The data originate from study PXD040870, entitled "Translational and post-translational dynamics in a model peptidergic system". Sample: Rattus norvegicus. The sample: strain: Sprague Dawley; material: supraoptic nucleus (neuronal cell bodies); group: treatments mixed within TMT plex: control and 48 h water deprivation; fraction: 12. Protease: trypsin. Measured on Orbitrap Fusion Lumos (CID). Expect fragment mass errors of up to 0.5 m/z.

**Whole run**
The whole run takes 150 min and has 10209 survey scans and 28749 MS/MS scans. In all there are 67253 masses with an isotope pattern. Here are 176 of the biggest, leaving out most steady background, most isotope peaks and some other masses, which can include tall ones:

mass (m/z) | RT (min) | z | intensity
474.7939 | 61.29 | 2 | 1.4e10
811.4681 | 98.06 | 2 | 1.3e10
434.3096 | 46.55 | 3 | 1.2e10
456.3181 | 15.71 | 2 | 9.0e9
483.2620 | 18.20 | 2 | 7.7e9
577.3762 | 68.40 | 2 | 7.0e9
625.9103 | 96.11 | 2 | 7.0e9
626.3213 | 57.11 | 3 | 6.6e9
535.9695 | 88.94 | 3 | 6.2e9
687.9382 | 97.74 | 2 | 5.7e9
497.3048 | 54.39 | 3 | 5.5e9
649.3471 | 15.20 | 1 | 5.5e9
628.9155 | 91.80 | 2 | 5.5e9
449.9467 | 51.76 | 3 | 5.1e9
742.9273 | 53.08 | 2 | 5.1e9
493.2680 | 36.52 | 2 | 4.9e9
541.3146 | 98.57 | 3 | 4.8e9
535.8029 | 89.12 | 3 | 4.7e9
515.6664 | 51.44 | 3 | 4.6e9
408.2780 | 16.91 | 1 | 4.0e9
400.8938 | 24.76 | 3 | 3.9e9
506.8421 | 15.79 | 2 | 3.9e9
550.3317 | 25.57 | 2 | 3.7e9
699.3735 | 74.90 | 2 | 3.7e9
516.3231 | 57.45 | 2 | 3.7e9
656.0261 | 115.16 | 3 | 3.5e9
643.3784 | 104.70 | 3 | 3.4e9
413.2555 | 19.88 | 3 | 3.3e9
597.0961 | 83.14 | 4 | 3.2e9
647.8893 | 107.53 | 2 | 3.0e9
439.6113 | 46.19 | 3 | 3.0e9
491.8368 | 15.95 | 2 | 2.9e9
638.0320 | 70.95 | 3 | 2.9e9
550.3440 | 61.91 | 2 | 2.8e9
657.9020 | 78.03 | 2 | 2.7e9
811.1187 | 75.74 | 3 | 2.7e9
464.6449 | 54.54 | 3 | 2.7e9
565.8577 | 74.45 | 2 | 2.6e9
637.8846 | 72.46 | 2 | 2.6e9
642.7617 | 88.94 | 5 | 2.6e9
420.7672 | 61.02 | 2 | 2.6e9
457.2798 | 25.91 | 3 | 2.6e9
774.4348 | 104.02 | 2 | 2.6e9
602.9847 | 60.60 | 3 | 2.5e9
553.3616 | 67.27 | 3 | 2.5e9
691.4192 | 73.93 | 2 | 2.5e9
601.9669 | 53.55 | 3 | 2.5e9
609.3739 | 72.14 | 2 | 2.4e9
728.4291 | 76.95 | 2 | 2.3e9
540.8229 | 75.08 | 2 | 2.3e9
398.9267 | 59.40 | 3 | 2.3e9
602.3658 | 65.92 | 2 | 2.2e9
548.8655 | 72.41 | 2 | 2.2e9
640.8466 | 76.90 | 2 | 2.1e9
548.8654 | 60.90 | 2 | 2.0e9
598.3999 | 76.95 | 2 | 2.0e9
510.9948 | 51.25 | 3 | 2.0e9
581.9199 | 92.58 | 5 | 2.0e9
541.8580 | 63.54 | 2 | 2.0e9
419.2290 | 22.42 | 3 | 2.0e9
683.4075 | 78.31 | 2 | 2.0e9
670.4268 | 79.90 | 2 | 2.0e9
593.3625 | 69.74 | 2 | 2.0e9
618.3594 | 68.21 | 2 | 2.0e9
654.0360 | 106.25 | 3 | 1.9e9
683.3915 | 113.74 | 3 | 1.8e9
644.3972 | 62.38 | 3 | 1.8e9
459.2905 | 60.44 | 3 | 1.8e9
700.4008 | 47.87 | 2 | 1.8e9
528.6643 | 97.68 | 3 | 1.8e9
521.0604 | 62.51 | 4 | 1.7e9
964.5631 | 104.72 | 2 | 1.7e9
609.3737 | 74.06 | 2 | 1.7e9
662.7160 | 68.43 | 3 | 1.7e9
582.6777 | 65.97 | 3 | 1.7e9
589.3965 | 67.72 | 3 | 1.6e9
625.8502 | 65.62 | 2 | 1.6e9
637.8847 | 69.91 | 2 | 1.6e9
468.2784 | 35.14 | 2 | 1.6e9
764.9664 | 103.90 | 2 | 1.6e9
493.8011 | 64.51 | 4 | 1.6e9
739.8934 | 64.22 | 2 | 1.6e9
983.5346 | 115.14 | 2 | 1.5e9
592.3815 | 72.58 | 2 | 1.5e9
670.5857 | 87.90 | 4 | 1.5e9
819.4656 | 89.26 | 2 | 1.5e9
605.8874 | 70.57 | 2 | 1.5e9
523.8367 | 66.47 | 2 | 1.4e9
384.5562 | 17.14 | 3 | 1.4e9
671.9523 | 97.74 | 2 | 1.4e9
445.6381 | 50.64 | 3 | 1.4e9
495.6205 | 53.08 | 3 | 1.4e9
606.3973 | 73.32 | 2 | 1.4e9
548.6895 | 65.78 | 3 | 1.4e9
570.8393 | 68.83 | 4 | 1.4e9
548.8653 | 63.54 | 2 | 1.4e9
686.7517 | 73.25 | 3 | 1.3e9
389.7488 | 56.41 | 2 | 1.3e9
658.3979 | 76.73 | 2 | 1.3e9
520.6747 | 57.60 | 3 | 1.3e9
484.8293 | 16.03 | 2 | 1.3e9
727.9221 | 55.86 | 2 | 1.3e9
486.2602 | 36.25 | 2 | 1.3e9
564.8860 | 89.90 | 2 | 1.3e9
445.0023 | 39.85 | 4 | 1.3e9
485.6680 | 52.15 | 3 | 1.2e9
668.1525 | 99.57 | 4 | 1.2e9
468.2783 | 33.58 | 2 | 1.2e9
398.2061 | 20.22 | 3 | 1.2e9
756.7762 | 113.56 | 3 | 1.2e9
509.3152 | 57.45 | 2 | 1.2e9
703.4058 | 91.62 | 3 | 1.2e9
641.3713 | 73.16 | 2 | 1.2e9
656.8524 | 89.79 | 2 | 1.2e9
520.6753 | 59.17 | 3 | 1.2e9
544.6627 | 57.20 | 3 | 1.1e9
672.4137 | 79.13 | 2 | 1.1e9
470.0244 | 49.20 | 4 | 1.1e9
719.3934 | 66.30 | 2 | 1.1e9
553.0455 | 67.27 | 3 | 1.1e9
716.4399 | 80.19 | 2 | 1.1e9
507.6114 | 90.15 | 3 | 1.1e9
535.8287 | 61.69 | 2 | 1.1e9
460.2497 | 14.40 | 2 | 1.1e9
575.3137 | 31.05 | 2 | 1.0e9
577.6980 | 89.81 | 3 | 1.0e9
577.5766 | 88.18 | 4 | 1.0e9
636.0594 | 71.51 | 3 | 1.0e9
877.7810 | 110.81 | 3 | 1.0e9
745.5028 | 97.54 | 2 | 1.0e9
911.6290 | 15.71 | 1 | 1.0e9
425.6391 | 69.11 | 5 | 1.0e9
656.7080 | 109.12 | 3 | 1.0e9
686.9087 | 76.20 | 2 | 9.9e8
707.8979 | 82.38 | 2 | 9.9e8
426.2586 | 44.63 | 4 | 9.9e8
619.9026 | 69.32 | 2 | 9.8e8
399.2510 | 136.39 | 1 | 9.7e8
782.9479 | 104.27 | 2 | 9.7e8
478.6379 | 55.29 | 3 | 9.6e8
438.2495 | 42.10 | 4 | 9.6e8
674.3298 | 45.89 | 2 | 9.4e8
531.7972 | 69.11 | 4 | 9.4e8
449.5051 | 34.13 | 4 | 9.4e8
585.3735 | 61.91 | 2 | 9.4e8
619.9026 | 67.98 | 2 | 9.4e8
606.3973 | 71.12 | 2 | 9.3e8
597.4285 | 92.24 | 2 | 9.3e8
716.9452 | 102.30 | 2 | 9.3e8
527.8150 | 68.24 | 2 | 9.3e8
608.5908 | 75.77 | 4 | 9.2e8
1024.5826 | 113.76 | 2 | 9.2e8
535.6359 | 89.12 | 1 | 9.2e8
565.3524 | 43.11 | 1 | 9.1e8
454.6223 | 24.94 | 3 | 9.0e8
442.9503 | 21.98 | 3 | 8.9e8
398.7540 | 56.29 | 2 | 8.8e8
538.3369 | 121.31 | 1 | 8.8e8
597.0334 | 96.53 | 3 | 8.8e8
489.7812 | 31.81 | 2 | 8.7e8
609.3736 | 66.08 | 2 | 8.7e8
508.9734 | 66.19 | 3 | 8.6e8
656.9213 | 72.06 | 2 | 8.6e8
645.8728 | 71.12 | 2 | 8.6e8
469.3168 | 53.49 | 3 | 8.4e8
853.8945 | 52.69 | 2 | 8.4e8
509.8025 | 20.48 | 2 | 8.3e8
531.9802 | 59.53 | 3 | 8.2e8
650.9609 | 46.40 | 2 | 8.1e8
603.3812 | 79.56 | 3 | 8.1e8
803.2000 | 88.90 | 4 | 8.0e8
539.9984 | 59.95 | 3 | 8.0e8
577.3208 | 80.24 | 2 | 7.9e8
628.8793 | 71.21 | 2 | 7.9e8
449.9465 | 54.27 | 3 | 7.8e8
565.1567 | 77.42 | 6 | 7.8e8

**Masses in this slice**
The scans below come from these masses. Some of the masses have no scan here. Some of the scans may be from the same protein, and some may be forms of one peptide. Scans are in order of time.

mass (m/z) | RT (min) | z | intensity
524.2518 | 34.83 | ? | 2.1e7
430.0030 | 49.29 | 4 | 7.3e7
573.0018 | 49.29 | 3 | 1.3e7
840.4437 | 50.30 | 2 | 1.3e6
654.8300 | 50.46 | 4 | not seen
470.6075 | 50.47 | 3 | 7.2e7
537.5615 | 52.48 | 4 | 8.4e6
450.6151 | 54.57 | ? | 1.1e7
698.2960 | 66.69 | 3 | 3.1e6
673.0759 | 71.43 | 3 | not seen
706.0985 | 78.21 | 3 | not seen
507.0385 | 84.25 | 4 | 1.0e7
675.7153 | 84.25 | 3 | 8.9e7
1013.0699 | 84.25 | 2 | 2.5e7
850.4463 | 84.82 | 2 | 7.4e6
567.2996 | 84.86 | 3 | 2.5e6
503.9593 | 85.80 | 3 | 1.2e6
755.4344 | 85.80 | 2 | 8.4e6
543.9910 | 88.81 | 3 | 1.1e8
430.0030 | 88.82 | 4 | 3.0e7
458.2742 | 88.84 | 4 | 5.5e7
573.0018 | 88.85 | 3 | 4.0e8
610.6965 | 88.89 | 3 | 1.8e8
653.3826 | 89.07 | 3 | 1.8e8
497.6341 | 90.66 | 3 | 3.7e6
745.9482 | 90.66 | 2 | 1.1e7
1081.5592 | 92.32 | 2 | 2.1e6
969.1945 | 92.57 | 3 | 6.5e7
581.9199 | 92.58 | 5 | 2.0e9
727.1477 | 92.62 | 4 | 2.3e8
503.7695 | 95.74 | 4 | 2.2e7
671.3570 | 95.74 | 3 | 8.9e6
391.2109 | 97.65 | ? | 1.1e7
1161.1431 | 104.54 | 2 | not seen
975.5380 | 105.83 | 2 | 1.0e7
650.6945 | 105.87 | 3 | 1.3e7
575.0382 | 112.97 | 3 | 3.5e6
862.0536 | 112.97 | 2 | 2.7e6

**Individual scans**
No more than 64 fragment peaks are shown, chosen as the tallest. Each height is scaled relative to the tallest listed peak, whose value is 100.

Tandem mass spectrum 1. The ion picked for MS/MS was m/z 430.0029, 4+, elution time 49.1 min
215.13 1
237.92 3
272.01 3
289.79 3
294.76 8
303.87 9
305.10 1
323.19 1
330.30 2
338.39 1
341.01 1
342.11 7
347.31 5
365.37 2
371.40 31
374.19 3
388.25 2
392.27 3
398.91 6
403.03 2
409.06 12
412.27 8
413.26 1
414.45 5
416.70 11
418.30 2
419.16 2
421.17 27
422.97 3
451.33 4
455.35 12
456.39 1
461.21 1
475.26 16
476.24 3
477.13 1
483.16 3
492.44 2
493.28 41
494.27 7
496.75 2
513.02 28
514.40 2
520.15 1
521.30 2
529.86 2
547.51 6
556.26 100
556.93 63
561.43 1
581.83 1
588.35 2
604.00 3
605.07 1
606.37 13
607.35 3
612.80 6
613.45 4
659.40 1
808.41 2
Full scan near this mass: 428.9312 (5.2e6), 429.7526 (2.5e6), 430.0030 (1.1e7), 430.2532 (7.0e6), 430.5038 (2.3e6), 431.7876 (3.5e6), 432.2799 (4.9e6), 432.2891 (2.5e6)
Proposed sequence: (+304.21)-STLSDLHAHK(+304.21)
Estimated probability: 99%
Other candidates: none in contention
From: Hemoglobin subunit alpha-1/2 (Hba1, P01946) (or a close relative)
Ions assigned: 303.87 = b3^2+ or y5^3+ | 330.30 = y3^2+ | 371.40 = y7^3+ | 392.27 = b1 | 398.91 = y4^2+ | 409.06 = y8^3+ | 451.33 = y1 | 455.35 = y5^2+ | 475.26 = b2-H2O | 476.24 = b2-H2O iso1 | 493.28 = b2 | 494.27 = b2 iso1 | 513.02 = y6^2+ | 556.26 = y7^2+ | 606.37 = b3 | 607.35 = b3 iso1 | 612.80 = y8^2+

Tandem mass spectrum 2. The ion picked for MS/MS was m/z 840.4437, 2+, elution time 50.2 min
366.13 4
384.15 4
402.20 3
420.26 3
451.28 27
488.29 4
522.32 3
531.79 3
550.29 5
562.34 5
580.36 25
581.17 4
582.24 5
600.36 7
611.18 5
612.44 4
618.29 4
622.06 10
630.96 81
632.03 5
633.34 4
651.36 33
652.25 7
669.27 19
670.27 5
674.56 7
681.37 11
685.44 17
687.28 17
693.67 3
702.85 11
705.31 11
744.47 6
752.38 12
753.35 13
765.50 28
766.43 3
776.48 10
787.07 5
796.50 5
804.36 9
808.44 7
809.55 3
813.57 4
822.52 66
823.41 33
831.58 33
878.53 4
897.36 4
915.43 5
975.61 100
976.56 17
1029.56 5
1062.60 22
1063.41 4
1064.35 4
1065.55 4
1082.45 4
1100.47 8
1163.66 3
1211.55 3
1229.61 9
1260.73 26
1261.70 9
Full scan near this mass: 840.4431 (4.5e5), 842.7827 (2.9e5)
Proposed sequence: SSTGSPTSPINAEK(+304.21)
Estimated probability: 99%
Other candidates: none in contention
From: Myosin light chain kinase, smooth muscle (Mylk, D3ZFU9)
Ions assigned: 402.20 = b5-H2O | 420.26 = b5 | 451.28 = y1 | 531.79 = y7^2+ | 562.34 = y2-H2O | 580.36 = y2 | 581.17 = y2 iso1 | 600.36 = b7-H2O | 618.29 = b7 | 622.06 = y9-H2O^2+ | 630.96 = y9^2+ | 633.34 = y3-H2O | 651.36 = y3 | 652.25 = y3 iso1 | 674.56 = y10^2+ | 687.28 = b8-H2O | 702.85 = y11^2+ | 705.31 = b8 | 753.35 = y12^2+ | 765.50 = y4 | 766.43 = y4 iso1 | 831.58 = parent-H2O^2+ | 878.53 = y5 | 897.36 = b10-H2O | 915.43 = b10 | 975.61 = y6 | 976.56 = y6 iso1 | 1029.56 = b11 | 1062.60 = y7 | 1063.41 = y7 iso1 | 1082.45 = b12-H2O | 1100.47 = b12 | 1163.66 = y8 | 1211.55 = b13-H2O | 1229.61 = b13 | 1260.73 = y9 | 1261.70 = y9 iso1

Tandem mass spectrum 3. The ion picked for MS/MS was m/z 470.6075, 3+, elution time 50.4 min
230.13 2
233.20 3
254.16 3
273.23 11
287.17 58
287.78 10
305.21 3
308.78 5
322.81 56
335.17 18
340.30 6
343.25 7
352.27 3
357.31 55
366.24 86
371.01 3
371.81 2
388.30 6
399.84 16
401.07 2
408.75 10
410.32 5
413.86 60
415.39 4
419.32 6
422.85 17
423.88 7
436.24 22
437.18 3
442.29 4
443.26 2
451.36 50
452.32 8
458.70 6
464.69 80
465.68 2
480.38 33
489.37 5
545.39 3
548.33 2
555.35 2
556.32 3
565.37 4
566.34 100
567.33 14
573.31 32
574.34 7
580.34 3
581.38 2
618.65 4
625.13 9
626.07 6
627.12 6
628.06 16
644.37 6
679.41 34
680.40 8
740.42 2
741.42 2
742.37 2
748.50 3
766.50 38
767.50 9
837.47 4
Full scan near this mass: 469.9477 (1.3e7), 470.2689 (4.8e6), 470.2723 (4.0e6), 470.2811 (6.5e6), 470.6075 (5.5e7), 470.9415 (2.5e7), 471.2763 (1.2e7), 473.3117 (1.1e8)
Proposed sequence: (+304.21)-MHASLDK(+304.21)
Estimated probability: 99%
Other candidates: none in contention
From: Hemoglobin subunit alpha-1/2 (Hba1, P01946) (or a close relative)
Ions assigned: 287.17 = b2^2+ | 322.81 = b3^2+ | 357.31 = b4-H2O^2+ | 366.24 = b4^2+ | 413.86 = b5-H2O^2+ | 419.32 = y5^2+ | 422.85 = b5^2+ | 436.24 = b1 | 437.18 = b1 iso1 | 451.36 = y1 | 452.32 = y1 iso1 | 464.69 = parent-H2O^3+ | 480.38 = b6^2+ | 545.39 = a2 | 548.33 = y2-H2O | 566.34 = y2 | 567.33 = y2 iso1 | 573.31 = b2 | 574.34 = b2 iso1 | 644.37 = b3 | 679.41 = y3 | 680.40 = y3 iso1 | 766.50 = y4 | 767.50 = y4 iso1 | 837.47 = y5

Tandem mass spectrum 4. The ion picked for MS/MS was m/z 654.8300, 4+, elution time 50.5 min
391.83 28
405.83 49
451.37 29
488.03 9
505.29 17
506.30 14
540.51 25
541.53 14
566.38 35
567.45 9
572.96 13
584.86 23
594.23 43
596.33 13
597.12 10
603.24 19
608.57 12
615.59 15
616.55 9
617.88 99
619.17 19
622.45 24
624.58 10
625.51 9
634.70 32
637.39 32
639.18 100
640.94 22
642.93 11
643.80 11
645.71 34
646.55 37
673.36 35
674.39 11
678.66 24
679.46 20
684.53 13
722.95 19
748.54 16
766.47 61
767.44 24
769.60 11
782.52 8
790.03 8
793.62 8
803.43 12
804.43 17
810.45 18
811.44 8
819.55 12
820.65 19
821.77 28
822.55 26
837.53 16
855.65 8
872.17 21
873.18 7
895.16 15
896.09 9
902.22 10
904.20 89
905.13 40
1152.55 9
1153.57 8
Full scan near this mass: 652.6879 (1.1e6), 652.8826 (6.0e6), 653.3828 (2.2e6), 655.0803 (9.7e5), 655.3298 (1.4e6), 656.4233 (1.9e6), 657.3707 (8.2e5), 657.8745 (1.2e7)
Against scan 3, this peptide measures about 1206.49 Da heavier. Recurring here: scan 3's y1, y2, y3, y4 and y5.
Proposed sequence: (+304.21)-AC(+57.02)HHPGDFTPAM(+15.99)HASLDK(+304.21)
Estimated probability: 75%
Other candidates: (+304.21)-AC(+57.02)HHP(+15.99)GDFTPAMHASLDK(+304.21) - 15%; (+304.21)-AC(+57.02)HHPGDFTP(+15.99)AMHASLDK(+304.21) - 5%
From: Hemoglobin subunit alpha-1/2 (Hba1, P01946) (or a close relative)
Ions assigned (best match): 405.83 = b4^2+ | 451.37 = y1 | 488.03 = y6^2+ | 540.51 = b7^2+ | 566.38 = y2 | 567.45 = y2 iso1 | 594.23 = b13^3+ | 617.88 = b14^3+ | 645.71 = y9^2+ | 673.36 = b3 | 674.39 = b3 iso1 | 679.46 = y3 | 748.54 = b11^2+ or y4-H2O | 766.47 = y4 | 767.44 = y4 iso1 | 769.60 = y11^2+ | 782.52 = a4 | 810.45 = b4 | 811.44 = b4 iso1 | 819.55 = y5-H2O | 837.53 = y5 | 855.65 = y13^2+ | 904.20 = y14^2+

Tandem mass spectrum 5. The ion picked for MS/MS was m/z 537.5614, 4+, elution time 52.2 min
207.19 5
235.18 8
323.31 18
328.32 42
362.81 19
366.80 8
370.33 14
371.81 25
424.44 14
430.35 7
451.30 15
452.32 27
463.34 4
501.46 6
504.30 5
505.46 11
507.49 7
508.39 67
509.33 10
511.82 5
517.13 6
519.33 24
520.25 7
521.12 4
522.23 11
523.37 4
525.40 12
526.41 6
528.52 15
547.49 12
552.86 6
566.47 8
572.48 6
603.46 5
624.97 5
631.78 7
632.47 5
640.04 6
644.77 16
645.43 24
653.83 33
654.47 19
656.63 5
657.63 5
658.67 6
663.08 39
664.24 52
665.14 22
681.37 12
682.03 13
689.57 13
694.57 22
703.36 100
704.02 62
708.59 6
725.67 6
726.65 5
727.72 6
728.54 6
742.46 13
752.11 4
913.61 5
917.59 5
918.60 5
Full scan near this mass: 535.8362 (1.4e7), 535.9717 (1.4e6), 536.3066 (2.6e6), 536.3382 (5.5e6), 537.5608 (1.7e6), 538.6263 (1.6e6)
Proposed sequence: (+304.21)-SPSRPFQTTVPHGK(+304.21)
Estimated probability: 99%
Other candidates: none in contention
From: Syntaxin binding protein 5L (Stxbp5l, D3ZU84)
Ions assigned: 323.31 = y3^2+ | 371.81 = y4^2+ | 451.30 = y1 | 508.39 = y2 | 509.33 = y2 iso1 | 522.23 = y7^2+ | 547.49 = b12^3+ | 552.86 = b7^2+ | 566.47 = b13^3+ | 603.46 = b8^2+ | 645.43 = y3 | 653.83 = b9^2+ | 694.57 = b10-H2O^2+ | 703.36 = b10^2+ | 708.59 = y10^2+ | 742.46 = y4 | 752.11 = b11^2+

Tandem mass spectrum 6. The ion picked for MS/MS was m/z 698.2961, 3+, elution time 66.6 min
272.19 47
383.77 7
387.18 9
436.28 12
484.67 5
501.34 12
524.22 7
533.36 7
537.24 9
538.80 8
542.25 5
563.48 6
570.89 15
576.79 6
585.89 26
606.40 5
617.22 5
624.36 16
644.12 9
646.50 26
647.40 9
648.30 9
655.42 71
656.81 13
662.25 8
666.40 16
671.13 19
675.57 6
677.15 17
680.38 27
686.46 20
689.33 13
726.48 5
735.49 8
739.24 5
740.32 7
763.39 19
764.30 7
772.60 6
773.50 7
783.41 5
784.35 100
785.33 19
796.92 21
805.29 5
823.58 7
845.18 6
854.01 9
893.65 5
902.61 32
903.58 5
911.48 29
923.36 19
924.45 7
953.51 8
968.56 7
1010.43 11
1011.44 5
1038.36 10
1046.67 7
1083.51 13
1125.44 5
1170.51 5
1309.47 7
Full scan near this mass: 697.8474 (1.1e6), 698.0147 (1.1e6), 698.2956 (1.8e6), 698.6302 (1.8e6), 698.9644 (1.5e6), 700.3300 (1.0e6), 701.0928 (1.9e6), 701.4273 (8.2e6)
Proposed sequence: (+304.21)-MTSC(+57.02)PSDSC(+57.02)DFNDPR
Estimated probability: 99%
Other candidates: none in contention
From: Phospholipid-transporting ATPase (Atp8a2, A0A8I5ZQP3)
Ions assigned: 272.19 = y2 | 387.18 = y3 | 436.28 = b1 | 501.34 = y4 | 533.36 = b7-H2O^2+ | 537.24 = b2 | 542.25 = b7^2+ | 563.48 = y9^2+ | 576.79 = b8-H2O^2+ | 585.89 = b8^2+ | 606.40 = b3-H2O | 624.36 = b3 | 646.50 = y11-H2O^2+ | 648.30 = y5 | 655.42 = y11^2+ | 656.81 = b9-H2O^2+ | 726.48 = y12-H2O^2+ | 735.49 = y12^2+ | 763.39 = y6 | 764.30 = y6 iso1 | 784.35 = b4 | 785.33 = b4 iso1 | 796.92 = b11^2+ | 854.01 = b12^2+ | 902.61 = b13-H2O^2+ | 911.48 = b13^2+ | 923.36 = y7 | 924.45 = y7 iso1 | 968.56 = b6 | 1010.43 = y8 | 1011.44 = y8 iso1 | 1083.51 = b7 | 1125.44 = y9 | 1170.51 = b8 | 1309.47 = y11

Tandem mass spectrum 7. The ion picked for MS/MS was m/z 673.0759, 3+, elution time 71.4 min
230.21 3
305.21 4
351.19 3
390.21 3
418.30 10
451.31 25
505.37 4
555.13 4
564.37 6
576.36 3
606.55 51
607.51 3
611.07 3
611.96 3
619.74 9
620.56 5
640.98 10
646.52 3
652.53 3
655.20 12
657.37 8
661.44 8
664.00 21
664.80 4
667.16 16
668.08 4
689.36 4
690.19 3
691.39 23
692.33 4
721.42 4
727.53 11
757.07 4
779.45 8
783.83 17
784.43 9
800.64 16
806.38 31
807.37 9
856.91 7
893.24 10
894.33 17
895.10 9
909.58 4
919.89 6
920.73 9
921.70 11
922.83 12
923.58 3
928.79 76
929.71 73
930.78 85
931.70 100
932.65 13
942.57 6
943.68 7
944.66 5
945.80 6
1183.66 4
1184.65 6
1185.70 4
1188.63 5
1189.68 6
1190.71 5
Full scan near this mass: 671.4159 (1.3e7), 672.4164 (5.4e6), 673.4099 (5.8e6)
Proposed sequence: (+304.21)-LSADDK(+304.21)TNIK(+304.21)
Estimated probability: 99%
Other candidates: none in contention
From: Hemoglobin subunit alpha-1/2 (Hba1, P01946) (or a close relative)
Ions assigned: 418.30 = b1 | 451.31 = y1 | 505.37 = b2 | 564.37 = y2 | 576.36 = b3 | 606.55 = y5^2+ | 619.74 = b6^2+ | 661.44 = y3-NH3 or b7-H2O^2+ | 664.00 = y6^2+ | 667.16 = parent-H2O^3+ | 691.39 = b4 | 692.33 = b4 iso1 | 721.42 = y7^2+ | 727.53 = b8^2+ | 757.07 = y8^2+ | 779.45 = y4 | 783.83 = b9^2+ | 800.64 = y9^2+ | 806.38 = b5 | 807.37 = b5 iso1

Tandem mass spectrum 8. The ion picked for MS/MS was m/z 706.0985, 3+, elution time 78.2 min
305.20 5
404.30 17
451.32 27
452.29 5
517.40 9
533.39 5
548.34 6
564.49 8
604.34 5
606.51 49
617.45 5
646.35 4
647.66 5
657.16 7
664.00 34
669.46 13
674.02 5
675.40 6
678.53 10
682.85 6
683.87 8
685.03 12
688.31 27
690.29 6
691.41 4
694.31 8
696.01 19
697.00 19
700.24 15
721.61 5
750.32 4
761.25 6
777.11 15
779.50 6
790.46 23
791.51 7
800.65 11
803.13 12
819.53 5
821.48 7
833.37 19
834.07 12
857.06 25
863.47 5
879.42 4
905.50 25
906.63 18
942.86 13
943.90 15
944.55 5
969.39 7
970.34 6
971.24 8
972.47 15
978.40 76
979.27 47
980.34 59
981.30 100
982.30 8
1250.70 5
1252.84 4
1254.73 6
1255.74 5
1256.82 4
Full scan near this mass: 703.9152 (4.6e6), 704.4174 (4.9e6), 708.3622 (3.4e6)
Compared with scan 7, the neutral mass is about 99.07 Da heavier. Recurring here: scan 7's y1, y2, y4, y5^2+, y6^2+, y7^2+ and y9^2+. Moved by the same mass: scan 7's b1 to 517.40 (b2 here), b2 to 604.34 (b3 here), b3 to 675.40 (b4 here), b4 to 790.46 (b5 here), b5 to 905.50 (b6 here).
Proposed sequence: (+304.21)-VLSADDK(+304.21)TNIK(+304.21)
Estimated probability: 99%
Other candidates: none in contention
From: Hemoglobin subunit alpha-1/2 (Hba1, P01946) (or a close relative)
Ions assigned: 404.30 = b1 | 451.32 = y1 | 452.29 = y1 iso1 | 517.40 = b2 | 564.49 = y2 | 604.34 = b3 | 606.51 = y5^2+ | 664.00 = y6^2+ | 669.46 = b7^2+ | 675.40 = b4 | 678.53 = y3 | 700.24 = parent-H2O^3+ | 721.61 = y7^2+ | 777.11 = b9^2+ | 779.50 = y4 | 790.46 = b5 | 791.51 = b5 iso1 | 800.65 = y9^2+ | 833.37 = b10^2+ | 857.06 = y10^2+ | 905.50 = b6 | 906.63 = b6 iso1

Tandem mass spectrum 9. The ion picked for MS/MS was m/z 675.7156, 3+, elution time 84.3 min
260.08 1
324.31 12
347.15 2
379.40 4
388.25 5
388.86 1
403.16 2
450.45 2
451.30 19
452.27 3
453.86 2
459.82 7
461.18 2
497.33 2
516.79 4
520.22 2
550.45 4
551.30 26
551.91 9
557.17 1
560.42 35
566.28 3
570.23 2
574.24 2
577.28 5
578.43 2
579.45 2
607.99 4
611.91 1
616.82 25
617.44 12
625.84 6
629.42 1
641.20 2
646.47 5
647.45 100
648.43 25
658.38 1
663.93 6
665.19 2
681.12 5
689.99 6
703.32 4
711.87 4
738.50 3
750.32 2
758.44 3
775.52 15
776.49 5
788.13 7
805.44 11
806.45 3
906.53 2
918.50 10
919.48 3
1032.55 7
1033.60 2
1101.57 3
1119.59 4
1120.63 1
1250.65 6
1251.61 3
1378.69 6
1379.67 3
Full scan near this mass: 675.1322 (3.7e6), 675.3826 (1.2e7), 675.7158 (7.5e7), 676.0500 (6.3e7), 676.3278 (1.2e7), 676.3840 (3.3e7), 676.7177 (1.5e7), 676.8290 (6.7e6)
Proposed sequence: (+304.21)-GSAGVELNSMQPVK(+304.21)
Estimated probability: 99%
Other candidates: none in contention
From: Solute carrier family 2, facilitated glucose transporter member 3 (Slc2a3, Q07647)
Ions assigned: 324.31 = y3^2+ | 388.25 = y4^2+ | 451.30 = y1 | 452.27 = y1 iso1 | 459.82 = b7^2+ | 516.79 = b8^2+ | 550.45 = y2 | 551.30 = b9-H2O^2+ | 560.42 = b9^2+ | 577.28 = b4 | 578.43 = b4 iso1 | 616.82 = b10-H2O^2+ | 625.84 = b10^2+ | 647.45 = y3 | 689.99 = b11^2+ | 738.50 = b12^2+ | 758.44 = y4-NH3 | 775.52 = y4 | 776.49 = y4 iso1 | 788.13 = b13^2+ | 805.44 = b6 | 806.45 = b6 iso1 | 906.53 = y5 | 918.50 = b7 | 919.48 = b7 iso1 | 1032.55 = b8 | 1033.60 = b8 iso1 | 1101.57 = b9-H2O | 1119.59 = b9 | 1120.63 = b9 iso1 | 1250.65 = b10 | 1251.61 = b10 iso1 | 1378.69 = b11 | 1379.67 = b11 iso1

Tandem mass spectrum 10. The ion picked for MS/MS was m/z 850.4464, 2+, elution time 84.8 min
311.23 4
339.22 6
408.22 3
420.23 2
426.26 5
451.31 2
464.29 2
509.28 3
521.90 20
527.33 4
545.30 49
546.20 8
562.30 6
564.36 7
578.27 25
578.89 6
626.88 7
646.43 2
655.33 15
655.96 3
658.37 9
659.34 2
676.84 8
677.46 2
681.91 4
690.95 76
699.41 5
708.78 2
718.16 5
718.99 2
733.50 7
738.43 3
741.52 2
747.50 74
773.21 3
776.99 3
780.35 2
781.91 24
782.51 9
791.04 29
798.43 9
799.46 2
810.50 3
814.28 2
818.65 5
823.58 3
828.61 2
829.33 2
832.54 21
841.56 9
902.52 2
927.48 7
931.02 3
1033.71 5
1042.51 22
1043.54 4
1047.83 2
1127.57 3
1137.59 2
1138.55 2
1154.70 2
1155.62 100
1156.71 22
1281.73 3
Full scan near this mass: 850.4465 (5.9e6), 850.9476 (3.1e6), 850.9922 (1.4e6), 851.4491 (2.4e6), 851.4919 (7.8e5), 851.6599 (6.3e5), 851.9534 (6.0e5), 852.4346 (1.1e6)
Proposed sequence: (+304.21)-AADHVEDLPGALST
Estimated probability: 99%
Other candidates: none in contention
From: Hemoglobin subunit alpha-1/2 (Hba1, P01946) (or a close relative)
Ions assigned: 521.90 = b7^2+ | 527.33 = y6-H2O | 545.30 = y6 | 546.20 = y6 iso1 | 562.30 = b3 | 578.27 = b8^2+ | 655.33 = b10^2+ | 658.37 = y7 | 659.34 = y7 iso1 | 690.95 = b11^2+ | 699.41 = b4 | 747.50 = b12^2+ | 781.91 = b13-H2O^2+ | 791.04 = b13^2+ | 798.43 = b5 | 799.46 = b5 iso1 | 841.56 = parent-H2O^2+ | 927.48 = b6 | 1042.51 = b7 | 1043.54 = b7 iso1 | 1127.57 = a8 | 1137.59 = b8-H2O | 1138.55 = y11 | 1155.62 = b8 | 1156.71 = b8 iso1 | 1281.73 = a10

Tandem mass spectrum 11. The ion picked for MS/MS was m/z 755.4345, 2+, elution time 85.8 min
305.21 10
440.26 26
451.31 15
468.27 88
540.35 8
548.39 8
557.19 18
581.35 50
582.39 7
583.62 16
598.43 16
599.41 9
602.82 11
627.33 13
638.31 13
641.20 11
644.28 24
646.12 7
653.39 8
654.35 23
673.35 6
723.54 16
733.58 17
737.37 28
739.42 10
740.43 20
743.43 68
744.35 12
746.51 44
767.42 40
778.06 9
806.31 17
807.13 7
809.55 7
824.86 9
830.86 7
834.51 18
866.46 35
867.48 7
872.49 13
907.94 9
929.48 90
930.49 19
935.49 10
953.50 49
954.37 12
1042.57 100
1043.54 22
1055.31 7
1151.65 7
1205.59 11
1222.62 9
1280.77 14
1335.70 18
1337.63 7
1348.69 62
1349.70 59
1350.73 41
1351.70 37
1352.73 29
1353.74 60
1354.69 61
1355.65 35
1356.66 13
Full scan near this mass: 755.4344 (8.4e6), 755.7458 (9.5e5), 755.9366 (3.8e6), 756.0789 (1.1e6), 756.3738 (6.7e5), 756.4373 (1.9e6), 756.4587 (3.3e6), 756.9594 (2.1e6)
Proposed sequence: (+304.21)-YIGEVSPTALR
Estimated probability: 99%
Other candidates: none in contention
From: Solute carrier family 2, facilitated glucose transporter member 3 (Slc2a3, Q07647)
Ions assigned: 440.26 = a1 | 468.27 = b1 | 557.19 = y5 | 581.35 = b2 | 582.39 = b2 iso1 | 627.33 = y6-NH3 | 638.31 = b3 | 644.28 = y6 | 739.42 = a4 | 743.43 = y7 | 744.35 = y7 iso1 | 746.51 = parent-H2O^2+ | 767.42 = b4 | 866.46 = b5 | 867.48 = b5 iso1 | 872.49 = y8 | 929.48 = y9 | 930.49 = y9 iso1 | 935.49 = b6-H2O | 953.50 = b6 | 954.37 = b6 iso1 | 1042.57 = y10 | 1043.54 = y10 iso1 | 1151.65 = b8 | 1222.62 = b9 | 1335.70 = b10

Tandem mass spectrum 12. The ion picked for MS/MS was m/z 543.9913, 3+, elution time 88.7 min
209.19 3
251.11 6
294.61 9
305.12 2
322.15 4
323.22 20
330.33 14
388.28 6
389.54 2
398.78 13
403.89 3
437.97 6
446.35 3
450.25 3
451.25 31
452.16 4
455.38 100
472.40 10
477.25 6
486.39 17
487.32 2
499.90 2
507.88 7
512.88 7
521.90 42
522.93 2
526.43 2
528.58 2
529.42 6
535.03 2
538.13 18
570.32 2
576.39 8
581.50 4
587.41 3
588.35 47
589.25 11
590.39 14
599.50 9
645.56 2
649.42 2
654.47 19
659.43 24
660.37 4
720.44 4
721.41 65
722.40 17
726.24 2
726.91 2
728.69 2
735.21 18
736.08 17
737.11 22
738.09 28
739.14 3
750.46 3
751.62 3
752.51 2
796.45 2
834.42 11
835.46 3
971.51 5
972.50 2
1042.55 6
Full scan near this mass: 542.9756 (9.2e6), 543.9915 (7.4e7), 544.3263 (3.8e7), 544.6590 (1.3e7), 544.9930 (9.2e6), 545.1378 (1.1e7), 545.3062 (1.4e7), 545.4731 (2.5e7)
Relative to scan 1, this peptide measures about 87.03 Da lighter. Shared peaks include that scan's y1, y3^2+, y4^2+ and y5^2+.
Proposed sequence: (+304.21)-TLSDLHAHK(+304.21)
Estimated probability: 99%
Other candidates: none in contention
From: Hemoglobin subunit alpha-1/2 (Hba1, P01946) (or a close relative)
Ions assigned: 330.33 = y3^2+ | 398.78 = y4^2+ | 451.25 = y1 | 452.16 = y1 iso1 | 455.38 = y5^2+ | 477.25 = b6-H2O^2+ | 486.39 = b6^2+ | 521.90 = b7^2+ | 538.13 = parent-H2O^3+ | 570.32 = y2-H2O | 588.35 = y2 | 589.25 = y2 iso1 | 590.39 = b8^2+ | 659.43 = y3 | 660.37 = y3 iso1 | 721.41 = b4 | 722.40 = b4 iso1 | 796.45 = y4 | 834.42 = b5 | 835.46 = b5 iso1 | 971.51 = b6 | 972.50 = b6 iso1 | 1042.55 = b7

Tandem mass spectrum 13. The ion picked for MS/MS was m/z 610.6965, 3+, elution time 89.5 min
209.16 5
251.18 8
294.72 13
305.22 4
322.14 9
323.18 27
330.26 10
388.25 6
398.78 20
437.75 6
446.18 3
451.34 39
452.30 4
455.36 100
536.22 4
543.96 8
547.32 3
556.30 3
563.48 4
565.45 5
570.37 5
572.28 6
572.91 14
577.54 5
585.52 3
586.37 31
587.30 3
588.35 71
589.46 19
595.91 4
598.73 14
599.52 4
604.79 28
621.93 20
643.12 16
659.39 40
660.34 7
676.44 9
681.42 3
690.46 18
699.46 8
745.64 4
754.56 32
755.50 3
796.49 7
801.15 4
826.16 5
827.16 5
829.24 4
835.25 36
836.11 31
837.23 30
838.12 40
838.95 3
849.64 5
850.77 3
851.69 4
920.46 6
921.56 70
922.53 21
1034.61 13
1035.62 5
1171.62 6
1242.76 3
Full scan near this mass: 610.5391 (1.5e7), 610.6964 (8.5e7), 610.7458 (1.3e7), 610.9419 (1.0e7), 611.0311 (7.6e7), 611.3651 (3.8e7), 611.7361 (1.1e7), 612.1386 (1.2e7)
Against scan 1, the neutral mass is about 113.09 Da heavier. Shared peaks include that scan's y1, y3^2+, y4^2+, y5^2+ and y7^2+.
Proposed sequence: (+304.21)-LSTLSDLHAHK(+304.21)
Estimated probability: 99%
Other candidates: none in contention
From: Hemoglobin subunit alpha-1/2 (Hba1, P01946) (or a close relative)
Ions assigned: 294.72 = y2^2+ | 330.26 = y3^2+ | 398.78 = y4^2+ | 451.34 = y1 | 455.36 = y5^2+ | 547.32 = y7-H2O^2+ | 556.30 = y7^2+ | 570.37 = y2-H2O | 586.37 = b8^2+ | 588.35 = y2 | 589.46 = y2 iso1 | 604.79 = parent-H2O^3+ | 621.93 = b9^2+ | 659.39 = y3 | 660.34 = y3 iso1 | 681.42 = b10-H2O^2+ | 690.46 = b10^2+ | 796.49 = y4 | 921.56 = b6 | 922.53 = b6 iso1 | 1034.61 = b7 | 1035.62 = b7 iso1 | 1171.62 = b8 | 1242.76 = b9

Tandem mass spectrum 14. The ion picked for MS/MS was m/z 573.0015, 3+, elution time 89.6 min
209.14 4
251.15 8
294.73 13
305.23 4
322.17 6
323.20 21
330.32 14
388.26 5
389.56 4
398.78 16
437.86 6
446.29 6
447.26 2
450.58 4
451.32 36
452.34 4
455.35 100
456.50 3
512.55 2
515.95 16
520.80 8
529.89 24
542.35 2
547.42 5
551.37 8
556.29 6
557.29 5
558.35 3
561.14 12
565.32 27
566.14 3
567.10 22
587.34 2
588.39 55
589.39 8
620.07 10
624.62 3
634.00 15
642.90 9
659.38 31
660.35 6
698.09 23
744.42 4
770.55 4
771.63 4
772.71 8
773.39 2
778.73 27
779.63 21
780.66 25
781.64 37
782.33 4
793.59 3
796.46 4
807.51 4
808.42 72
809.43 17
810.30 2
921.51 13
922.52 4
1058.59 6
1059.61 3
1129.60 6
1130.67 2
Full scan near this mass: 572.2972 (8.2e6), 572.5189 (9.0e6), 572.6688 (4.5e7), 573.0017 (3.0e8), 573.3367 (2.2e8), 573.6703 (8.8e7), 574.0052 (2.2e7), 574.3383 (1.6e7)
Same neutral mass as scan 1, in a different charge state, but 40 min later. Shared peaks include that scan's y1, y3^2+, y4^2+ and y5^2+.
Proposed sequence: (+304.21)-STLSDLHAHK(+304.21)
Estimated probability: 99%
Other candidates: none in contention
From: Hemoglobin subunit alpha-1/2 (Hba1, P01946) (or a close relative)
Ions assigned: 294.73 = y2^2+ | 330.32 = y3^2+ | 398.78 = y4^2+ | 451.32 = y1 | 455.35 = y5^2+ | 520.80 = b7-H2O^2+ | 529.89 = b7^2+ | 565.32 = b8^2+ | 567.10 = parent-H2O^3+ | 588.39 = y2 | 589.39 = y2 iso1 | 634.00 = b9^2+ | 659.38 = y3 | 660.35 = y3 iso1 | 796.46 = y4 | 808.42 = b5 | 809.43 = b5 iso1 | 921.51 = b6 | 922.52 = b6 iso1 | 1058.59 = b7 | 1059.61 = b7 iso1 | 1129.60 = b8 | 1130.67 = b8 iso1

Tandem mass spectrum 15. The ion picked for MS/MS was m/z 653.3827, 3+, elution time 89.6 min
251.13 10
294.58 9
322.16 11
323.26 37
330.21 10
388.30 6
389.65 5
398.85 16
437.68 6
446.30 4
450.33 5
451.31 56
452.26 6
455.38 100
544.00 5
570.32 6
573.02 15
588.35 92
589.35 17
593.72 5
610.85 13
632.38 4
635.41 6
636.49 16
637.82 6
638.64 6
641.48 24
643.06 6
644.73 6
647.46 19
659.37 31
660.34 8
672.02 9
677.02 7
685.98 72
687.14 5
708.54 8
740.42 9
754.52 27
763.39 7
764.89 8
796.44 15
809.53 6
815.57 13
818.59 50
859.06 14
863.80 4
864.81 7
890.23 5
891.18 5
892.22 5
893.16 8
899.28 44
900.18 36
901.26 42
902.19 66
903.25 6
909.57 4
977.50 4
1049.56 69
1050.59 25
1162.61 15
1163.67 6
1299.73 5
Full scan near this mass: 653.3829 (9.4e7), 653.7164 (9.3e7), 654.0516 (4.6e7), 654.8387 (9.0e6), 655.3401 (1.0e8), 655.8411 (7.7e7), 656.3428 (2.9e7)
Against scan 13, the neutral mass is about 128.06 Da heavier. The peaks in common include scan 13's y1, y2, y2^2+, y3, y3^2+, y4, y4^2+ and y5^2+. Shifted by that mass, divided by the ion's charge: that scan's b6 to 1049.56 (b8 here), b7 to 1162.61 (b9 here), b8 to 1299.73 (b10 here), b9^2+ to 685.98 (b11^2+ here).
Proposed sequence: (+304.21)-GALSTLSDLHAHK(+304.21)
Estimated probability: 99%
Other candidates: none in contention
From: Hemoglobin subunit alpha-1/2 (Hba1, P01946) (or a close relative)
Ions assigned: 294.58 = y2^2+ | 330.21 = y3^2+ | 398.85 = y4^2+ | 451.31 = y1 | 452.26 = y1 iso1 | 455.38 = y5^2+ | 570.32 = y2-H2O | 573.02 = b9-H2O^2+ | 588.35 = y2 | 589.35 = y2 iso1 | 641.48 = b10-H2O^2+ or y3-H2O | 647.46 = parent-H2O^3+ | 659.37 = y3 | 660.34 = y3 iso1 | 677.02 = b11-H2O^2+ | 685.98 = b11^2+ | 754.52 = b12^2+ or y11-H2O^2+ | 763.39 = y11^2+ | 796.44 = y4 | 909.57 = y5 | 1049.56 = b8 | 1050.59 = b8 iso1 | 1162.61 = b9 | 1163.67 = b9 iso1 | 1299.73 = b10

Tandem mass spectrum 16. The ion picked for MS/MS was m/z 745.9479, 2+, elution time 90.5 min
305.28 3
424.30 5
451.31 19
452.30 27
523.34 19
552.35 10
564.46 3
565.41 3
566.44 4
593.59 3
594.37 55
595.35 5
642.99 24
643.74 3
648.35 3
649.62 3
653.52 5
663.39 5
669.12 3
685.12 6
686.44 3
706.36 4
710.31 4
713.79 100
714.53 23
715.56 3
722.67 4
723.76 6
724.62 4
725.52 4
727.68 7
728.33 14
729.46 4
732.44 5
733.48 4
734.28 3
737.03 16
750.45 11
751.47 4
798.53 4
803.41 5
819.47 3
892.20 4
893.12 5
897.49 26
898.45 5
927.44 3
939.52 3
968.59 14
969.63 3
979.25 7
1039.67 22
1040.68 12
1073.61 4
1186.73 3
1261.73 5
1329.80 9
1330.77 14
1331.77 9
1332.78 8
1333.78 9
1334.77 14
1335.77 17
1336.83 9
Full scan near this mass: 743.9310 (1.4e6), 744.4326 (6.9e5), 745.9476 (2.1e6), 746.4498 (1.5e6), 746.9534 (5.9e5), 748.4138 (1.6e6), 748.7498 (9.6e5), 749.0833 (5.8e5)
Proposed sequence: (+304.21)-FAAFPTTK(+304.21)
Estimated probability: 99%
Other candidates: none in contention
From: Hemoglobin subunit alpha-1/2 (Hba1, P01946) (or a close relative)
Ions assigned: 424.30 = a1 | 451.31 = y1 | 452.30 = b1 | 523.34 = b2 | 552.35 = y2 | 566.44 = a3 | 594.37 = b3 | 595.35 = b3 iso1 | 653.52 = y3 | 732.44 = y4-H2O | 737.03 = parent-H2O^2+ | 750.45 = y4 | 751.47 = y4 iso1 | 897.49 = y5 | 898.45 = y5 iso1 | 939.52 = b6 | 968.59 = y6 | 969.63 = y6 iso1 | 1039.67 = y7

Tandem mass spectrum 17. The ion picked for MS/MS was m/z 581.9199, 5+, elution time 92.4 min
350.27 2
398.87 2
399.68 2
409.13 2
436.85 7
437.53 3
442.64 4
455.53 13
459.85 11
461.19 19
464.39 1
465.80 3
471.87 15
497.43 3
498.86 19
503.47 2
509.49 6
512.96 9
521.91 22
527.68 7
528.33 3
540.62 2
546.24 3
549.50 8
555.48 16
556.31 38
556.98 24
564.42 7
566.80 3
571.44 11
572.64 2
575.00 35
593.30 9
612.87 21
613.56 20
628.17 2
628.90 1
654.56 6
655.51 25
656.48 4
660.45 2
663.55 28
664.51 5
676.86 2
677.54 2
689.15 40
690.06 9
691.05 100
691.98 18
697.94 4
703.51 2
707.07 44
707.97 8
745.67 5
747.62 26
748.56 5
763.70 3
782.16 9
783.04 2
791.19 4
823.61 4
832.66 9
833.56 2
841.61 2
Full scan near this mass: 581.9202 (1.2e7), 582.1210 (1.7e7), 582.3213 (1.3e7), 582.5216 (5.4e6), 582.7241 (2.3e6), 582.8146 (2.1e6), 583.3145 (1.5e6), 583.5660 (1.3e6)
Compared with scan 10, this peptide measures about 1205.68 Da heavier. Recurring here: that scan's b7^2+, b10^2+, b11^2+ and b12^2+.
Proposed sequence: (+304.21)-AADHVEDLPGALSTLSDLHAHK(+304.21)
Estimated probability: 99%
Other candidates: none in contention
From: Hemoglobin subunit alpha-1/2 (Hba1, P01946) (or a close relative)
Ions assigned: 455.53 = y5^2+ or b6-H2O^2+ | 512.96 = y6^2+ or b7-H2O^2+ | 521.91 = b7^2+ | 556.31 = y7^2+ | 571.44 = y2-NH3 | 572.64 = y2-NH3 iso1 | 612.87 = y8^2+ | 655.51 = b10^2+ | 663.55 = y9^2+ | 691.05 = b11^2+ | 707.07 = y10^2+ | 747.62 = b12^2+ | 782.16 = b13-H2O^2+ or y19^3+ | 832.66 = b14-H2O^2+

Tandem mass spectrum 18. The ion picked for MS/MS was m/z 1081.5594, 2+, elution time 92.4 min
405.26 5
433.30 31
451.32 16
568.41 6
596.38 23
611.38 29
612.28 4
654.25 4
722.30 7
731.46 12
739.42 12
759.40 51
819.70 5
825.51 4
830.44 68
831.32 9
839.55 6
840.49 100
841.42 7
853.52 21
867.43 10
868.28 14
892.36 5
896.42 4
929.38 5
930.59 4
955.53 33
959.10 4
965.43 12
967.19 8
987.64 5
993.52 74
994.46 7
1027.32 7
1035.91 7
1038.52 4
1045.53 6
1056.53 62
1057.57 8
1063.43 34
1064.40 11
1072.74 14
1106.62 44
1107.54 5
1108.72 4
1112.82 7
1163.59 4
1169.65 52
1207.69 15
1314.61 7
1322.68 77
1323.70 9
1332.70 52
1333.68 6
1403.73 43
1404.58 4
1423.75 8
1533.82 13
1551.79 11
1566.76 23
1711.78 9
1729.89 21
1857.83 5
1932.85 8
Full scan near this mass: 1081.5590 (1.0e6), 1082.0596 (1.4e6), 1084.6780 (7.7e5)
Proposed sequence: (+304.21)-QYYAYLTDTQC(+57.02)K(+304.21)
Estimated probability: 99%
Other candidates: none in contention
From: Phosphatidylserine synthase 1 (Ptdss1, Q5PQL5)
Ions assigned: 405.26 = a1 | 433.30 = b1 | 451.32 = y1 | 568.41 = a2 | 596.38 = b2 | 611.38 = y2 | 612.28 = y2 iso1 | 731.46 = a3 | 739.42 = y3 | 759.40 = b3 | 830.44 = b4 | 831.32 = b4 iso1 | 840.49 = y4 | 841.42 = y4 iso1 | 955.53 = y5 | 965.43 = a5 | 993.52 = b5 | 994.46 = b5 iso1 | 1038.52 = y6-H2O | 1056.53 = y6 | 1057.57 = y6 iso1 | 1072.74 = parent-H2O^2+ | 1106.62 = b6 | 1107.54 = b6 iso1 | 1169.65 = y7 | 1207.69 = b7 | 1314.61 = y8-H2O | 1322.68 = b8 | 1323.70 = b8 iso1 | 1332.70 = y8 | 1333.68 = y8 iso1 | 1403.73 = y9 | 1404.58 = y9 iso1 | 1423.75 = b9 | 1533.82 = b10-H2O | 1551.79 = b10 | 1566.76 = y10 | 1711.78 = b11 | 1729.89 = y11

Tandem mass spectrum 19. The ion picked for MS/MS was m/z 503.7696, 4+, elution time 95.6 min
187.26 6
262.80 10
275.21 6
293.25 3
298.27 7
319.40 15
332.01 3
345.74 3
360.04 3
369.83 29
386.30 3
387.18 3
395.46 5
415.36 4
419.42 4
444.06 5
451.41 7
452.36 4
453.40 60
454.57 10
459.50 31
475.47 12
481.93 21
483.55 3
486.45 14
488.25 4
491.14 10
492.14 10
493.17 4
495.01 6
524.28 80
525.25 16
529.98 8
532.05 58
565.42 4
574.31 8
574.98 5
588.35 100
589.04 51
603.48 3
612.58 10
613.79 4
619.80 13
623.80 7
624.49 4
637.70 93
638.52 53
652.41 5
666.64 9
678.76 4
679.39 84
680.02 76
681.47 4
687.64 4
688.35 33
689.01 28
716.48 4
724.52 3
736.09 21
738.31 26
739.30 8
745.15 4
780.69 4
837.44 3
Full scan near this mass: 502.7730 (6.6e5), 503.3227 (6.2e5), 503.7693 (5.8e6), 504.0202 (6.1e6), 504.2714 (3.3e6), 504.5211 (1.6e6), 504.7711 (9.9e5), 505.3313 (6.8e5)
Proposed sequence: (+304.21)-FLSHC(+57.02)LLVTLAC(+57.02)HH
Estimated probability: 99%
Other candidates: none in contention
From: Hemoglobin subunit alpha-1/2 (Hba1, P01946) (or a close relative)
Ions assigned: 262.80 = y4^2+ | 275.21 = y2-H2O | 293.25 = y2 | 319.40 = y5^2+ | 369.83 = y6^2+ | 419.42 = y7^2+ | 453.40 = y3 | 454.57 = y3 iso1 | 475.47 = b5^2+ | 524.28 = y4 | 525.25 = y4 iso1 | 532.05 = b6^2+ | 565.42 = b2 | 588.35 = b7^2+ | 612.58 = y10^2+ | 619.80 = b13^3+ | 624.49 = a3 | 637.70 = y5 or b8^2+ | 652.41 = b3 | 688.35 = b9^2+ | 724.52 = y12^2+ | 736.09 = b10-H2O^2+ | 738.31 = y6 | 739.30 = y6 iso1 | 745.15 = b10^2+ | 780.69 = b11^2+ | 837.44 = y7

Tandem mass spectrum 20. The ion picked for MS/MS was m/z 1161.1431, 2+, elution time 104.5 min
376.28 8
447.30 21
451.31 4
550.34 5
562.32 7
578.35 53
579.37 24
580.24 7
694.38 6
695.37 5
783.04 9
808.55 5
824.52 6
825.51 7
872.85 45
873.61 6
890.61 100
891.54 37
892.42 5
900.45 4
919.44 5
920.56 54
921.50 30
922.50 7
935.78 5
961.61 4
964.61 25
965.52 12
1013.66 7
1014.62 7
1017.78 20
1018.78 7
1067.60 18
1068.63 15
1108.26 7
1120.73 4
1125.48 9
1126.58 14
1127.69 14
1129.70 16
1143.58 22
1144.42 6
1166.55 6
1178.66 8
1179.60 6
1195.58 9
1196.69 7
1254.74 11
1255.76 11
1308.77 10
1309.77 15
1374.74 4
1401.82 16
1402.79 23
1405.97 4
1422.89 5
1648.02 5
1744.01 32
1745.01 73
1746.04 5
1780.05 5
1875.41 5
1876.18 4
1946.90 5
Proposed sequence: (+304.21)-AAMPPQIIQFPEDQK(+304.21)
Estimated probability: 99%
Other candidates: none in contention
From: Myosin light chain kinase, smooth muscle (Mylk, D3ZFU9)
Ions assigned: 376.28 = b1 | 447.30 = b2 | 451.31 = y1 | 550.34 = a3 | 562.32 = y2-NH3 | 578.35 = b3 | 579.37 = y2 | 580.24 = y2 iso1 | 694.38 = y3 | 872.85 = y12^2+ | 900.45 = b6 | 920.56 = y5 | 921.50 = y5 iso1 | 964.61 = y14-H2O^2+ | 1013.66 = b7 | 1067.60 = y6 | 1126.58 = b8 | 1178.66 = y7-NH3 | 1179.60 = y7-NH3 iso1 | 1195.58 = y7 | 1196.69 = y7 iso1 | 1254.74 = b9 | 1308.77 = y8 | 1401.82 = b10 | 1744.01 = y12

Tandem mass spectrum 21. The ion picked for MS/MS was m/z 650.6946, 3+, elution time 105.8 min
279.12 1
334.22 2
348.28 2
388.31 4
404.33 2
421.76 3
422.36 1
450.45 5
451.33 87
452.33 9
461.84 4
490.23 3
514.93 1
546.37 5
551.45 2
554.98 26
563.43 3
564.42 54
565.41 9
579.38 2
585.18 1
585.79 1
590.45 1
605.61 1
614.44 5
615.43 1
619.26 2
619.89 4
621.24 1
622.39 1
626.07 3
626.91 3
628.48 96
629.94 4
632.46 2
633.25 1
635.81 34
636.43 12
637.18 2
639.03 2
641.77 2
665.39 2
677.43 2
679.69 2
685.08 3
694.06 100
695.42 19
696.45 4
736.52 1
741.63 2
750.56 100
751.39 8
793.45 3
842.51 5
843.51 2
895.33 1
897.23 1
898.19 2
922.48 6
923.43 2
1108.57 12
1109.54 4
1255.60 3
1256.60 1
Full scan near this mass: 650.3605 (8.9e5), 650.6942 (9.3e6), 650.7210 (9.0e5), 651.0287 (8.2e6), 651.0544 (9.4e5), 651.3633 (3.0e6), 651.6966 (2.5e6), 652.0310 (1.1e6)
Proposed sequence: (+304.21)-VFNQEGEFMLK(+304.21)
Estimated probability: 99%
Other candidates: none in contention
From: Tripartite motif-containing protein 2 (Trim2, D3ZQG6)
Ions assigned: 421.76 = y4^2+ | 451.33 = y1 | 452.33 = y1 iso1 | 461.84 = b5^2+ | 490.23 = b6^2+ | 554.98 = b7^2+ | 564.42 = y2 | 565.41 = y2 iso1 | 619.26 = b8-H2O^2+ | 628.48 = b8^2+ | 677.43 = y3-H2O | 694.06 = b9^2+ | 695.42 = y3 | 696.45 = y3 iso1 | 750.56 = b10^2+ | 793.45 = b4 | 842.51 = y4 | 843.51 = y4 iso1 | 922.48 = b5 | 923.43 = b5 iso1 | 1108.57 = b7 | 1109.54 = b7 iso1 | 1255.60 = b8 | 1256.60 = b8 iso1

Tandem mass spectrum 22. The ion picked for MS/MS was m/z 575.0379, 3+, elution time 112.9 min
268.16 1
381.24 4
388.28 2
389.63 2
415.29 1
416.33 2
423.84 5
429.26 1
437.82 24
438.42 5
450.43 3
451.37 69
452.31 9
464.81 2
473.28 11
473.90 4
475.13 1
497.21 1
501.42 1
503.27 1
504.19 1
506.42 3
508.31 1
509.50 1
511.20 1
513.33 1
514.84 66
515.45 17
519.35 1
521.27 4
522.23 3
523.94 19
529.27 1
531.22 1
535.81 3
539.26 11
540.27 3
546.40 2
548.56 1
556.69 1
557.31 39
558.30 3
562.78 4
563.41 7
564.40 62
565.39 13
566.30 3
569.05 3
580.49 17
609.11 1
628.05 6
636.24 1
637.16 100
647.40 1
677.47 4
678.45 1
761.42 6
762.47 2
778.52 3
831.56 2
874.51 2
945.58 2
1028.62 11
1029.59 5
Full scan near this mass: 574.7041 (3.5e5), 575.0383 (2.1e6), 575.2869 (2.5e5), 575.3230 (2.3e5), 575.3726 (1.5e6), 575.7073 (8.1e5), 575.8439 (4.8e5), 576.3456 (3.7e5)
Proposed sequence: (+304.21)-TLQNIATLLK(+304.21)
Estimated probability: 99%
Other candidates: none in contention
From: Conserved oligomeric Golgi complex subunit 7 (Cog7, Q3T1G7)
Ions assigned: 437.82 = b5^2+ | 451.37 = y1 | 452.31 = y1 iso1 | 514.84 = b7-H2O^2+ | 523.94 = b7^2+ | 539.26 = y7^2+ | 546.40 = y2-H2O | 564.40 = y2 | 565.39 = y2 iso1 | 580.49 = b8^2+ | 628.05 = b9-H2O^2+ | 637.16 = b9^2+ | 677.47 = y3 | 678.45 = y3 iso1 | 761.42 = b4 | 762.47 = b4 iso1 | 778.52 = y4 | 831.56 = y5-H2O | 874.51 = b5 | 1028.62 = b7-H2O

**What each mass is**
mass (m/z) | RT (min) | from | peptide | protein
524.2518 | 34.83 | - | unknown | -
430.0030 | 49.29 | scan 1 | (+304.21)-STLSDLHAHK(+304.21) | Hba1 (or a close relative)
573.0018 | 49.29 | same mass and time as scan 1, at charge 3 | (+304.21)-STLSDLHAHK(+304.21) | Hba1 (or a close relative)
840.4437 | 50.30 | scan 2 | SSTGSPTSPINAEK(+304.21) | Mylk
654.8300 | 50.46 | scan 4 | (+304.21)-AC(+57.02)HHPGDFTPAM(+15.99)HASLDK(+304.21) (site uncertain) | Hba1 (or a close relative)
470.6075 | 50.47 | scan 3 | (+304.21)-MHASLDK(+304.21) | Hba1 (or a close relative)
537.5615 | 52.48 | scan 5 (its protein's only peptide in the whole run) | (+304.21)-SPSRPFQTTVPHGK(+304.21) | Stxbp5l (rests on one peptide)
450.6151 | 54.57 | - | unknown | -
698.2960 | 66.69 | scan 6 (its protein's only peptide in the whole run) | (+304.21)-MTSC(+57.02)PSDSC(+57.02)DFNDPR | Atp8a2 (rests on one peptide)
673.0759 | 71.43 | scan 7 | (+304.21)-LSADDK(+304.21)TNIK(+304.21) | Hba1 (or a close relative)
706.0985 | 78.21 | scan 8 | (+304.21)-VLSADDK(+304.21)TNIK(+304.21) | Hba1 (or a close relative)
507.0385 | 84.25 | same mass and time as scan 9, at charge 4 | (+304.21)-GSAGVELNSMQPVK(+304.21) | Slc2a3
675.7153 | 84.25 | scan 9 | (+304.21)-GSAGVELNSMQPVK(+304.21) | Slc2a3
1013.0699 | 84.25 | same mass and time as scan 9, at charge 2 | (+304.21)-GSAGVELNSMQPVK(+304.21) | Slc2a3
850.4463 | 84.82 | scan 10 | (+304.21)-AADHVEDLPGALST | Hba1 (or a close relative)
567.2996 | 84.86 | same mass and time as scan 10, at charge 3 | (+304.21)-AADHVEDLPGALST | Hba1 (or a close relative)
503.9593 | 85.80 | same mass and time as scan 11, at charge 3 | (+304.21)-YIGEVSPTALR | Slc2a3
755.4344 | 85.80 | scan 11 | (+304.21)-YIGEVSPTALR | Slc2a3
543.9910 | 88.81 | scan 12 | (+304.21)-TLSDLHAHK(+304.21) | Hba1 (or a close relative)
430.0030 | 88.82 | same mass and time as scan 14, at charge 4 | (+304.21)-STLSDLHAHK(+304.21) | Hba1 (or a close relative)
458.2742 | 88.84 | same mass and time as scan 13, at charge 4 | (+304.21)-LSTLSDLHAHK(+304.21) | Hba1 (or a close relative)
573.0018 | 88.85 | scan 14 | (+304.21)-STLSDLHAHK(+304.21) | Hba1 (or a close relative)
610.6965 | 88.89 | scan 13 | (+304.21)-LSTLSDLHAHK(+304.21) | Hba1 (or a close relative)
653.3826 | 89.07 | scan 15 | (+304.21)-GALSTLSDLHAHK(+304.21) | Hba1 (or a close relative)
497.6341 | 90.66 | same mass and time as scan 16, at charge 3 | (+304.21)-FAAFPTTK(+304.21) | Hba1 (or a close relative)
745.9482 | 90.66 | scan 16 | (+304.21)-FAAFPTTK(+304.21) | Hba1 (or a close relative)
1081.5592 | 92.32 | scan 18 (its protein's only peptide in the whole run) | (+304.21)-QYYAYLTDTQC(+57.02)K(+304.21) | Ptdss1 (rests on one peptide)
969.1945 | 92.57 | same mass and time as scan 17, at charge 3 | (+304.21)-AADHVEDLPGALSTLSDLHAHK(+304.21) | Hba1 (or a close relative)
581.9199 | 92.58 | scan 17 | (+304.21)-AADHVEDLPGALSTLSDLHAHK(+304.21) | Hba1 (or a close relative)
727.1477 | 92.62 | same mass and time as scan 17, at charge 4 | (+304.21)-AADHVEDLPGALSTLSDLHAHK(+304.21) | Hba1 (or a close relative)
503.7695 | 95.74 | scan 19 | (+304.21)-FLSHC(+57.02)LLVTLAC(+57.02)HH | Hba1 (or a close relative)
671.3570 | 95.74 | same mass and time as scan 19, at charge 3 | (+304.21)-FLSHC(+57.02)LLVTLAC(+57.02)HH | Hba1 (or a close relative)
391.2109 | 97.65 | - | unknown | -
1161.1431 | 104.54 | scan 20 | (+304.21)-AAMPPQIIQFPEDQK(+304.21) | Mylk
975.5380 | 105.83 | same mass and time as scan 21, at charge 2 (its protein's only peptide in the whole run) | (+304.21)-VFNQEGEFMLK(+304.21) | Trim2 (rests on one peptide)
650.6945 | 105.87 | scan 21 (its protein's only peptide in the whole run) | (+304.21)-VFNQEGEFMLK(+304.21) | Trim2 (rests on one peptide)
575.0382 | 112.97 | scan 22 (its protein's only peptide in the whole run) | (+304.21)-TLQNIATLLK(+304.21) | Cog7 (rests on one peptide)
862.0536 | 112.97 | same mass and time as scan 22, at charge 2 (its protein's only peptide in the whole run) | (+304.21)-TLQNIATLLK(+304.21) | Cog7 (rests on one peptide)

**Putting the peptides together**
- Scans 1, 3, 4, 7, 8, 10, 12, 13, 14, 15, 16, 17 and 19: 12 peptides of Hemoglobin subunit alpha-1/2 (Hba1, P01946). These scans cover residues 2-12, 34-41, 70-91 and 101-128 of its 142 residues.
- Scans 2 and 20: 2 peptides of Myosin light chain kinase, smooth muscle (Mylk, D3ZFU9). These scans cover residues 1277-1291 and 1815-1828 of its 1961 residues.
- Scans 9 and 11: 2 peptides of Solute carrier family 2, facilitated glucose transporter member 3 (Slc2a3, Q07647). These scans cover residues 141-151 and 474-487 of its 493 residues.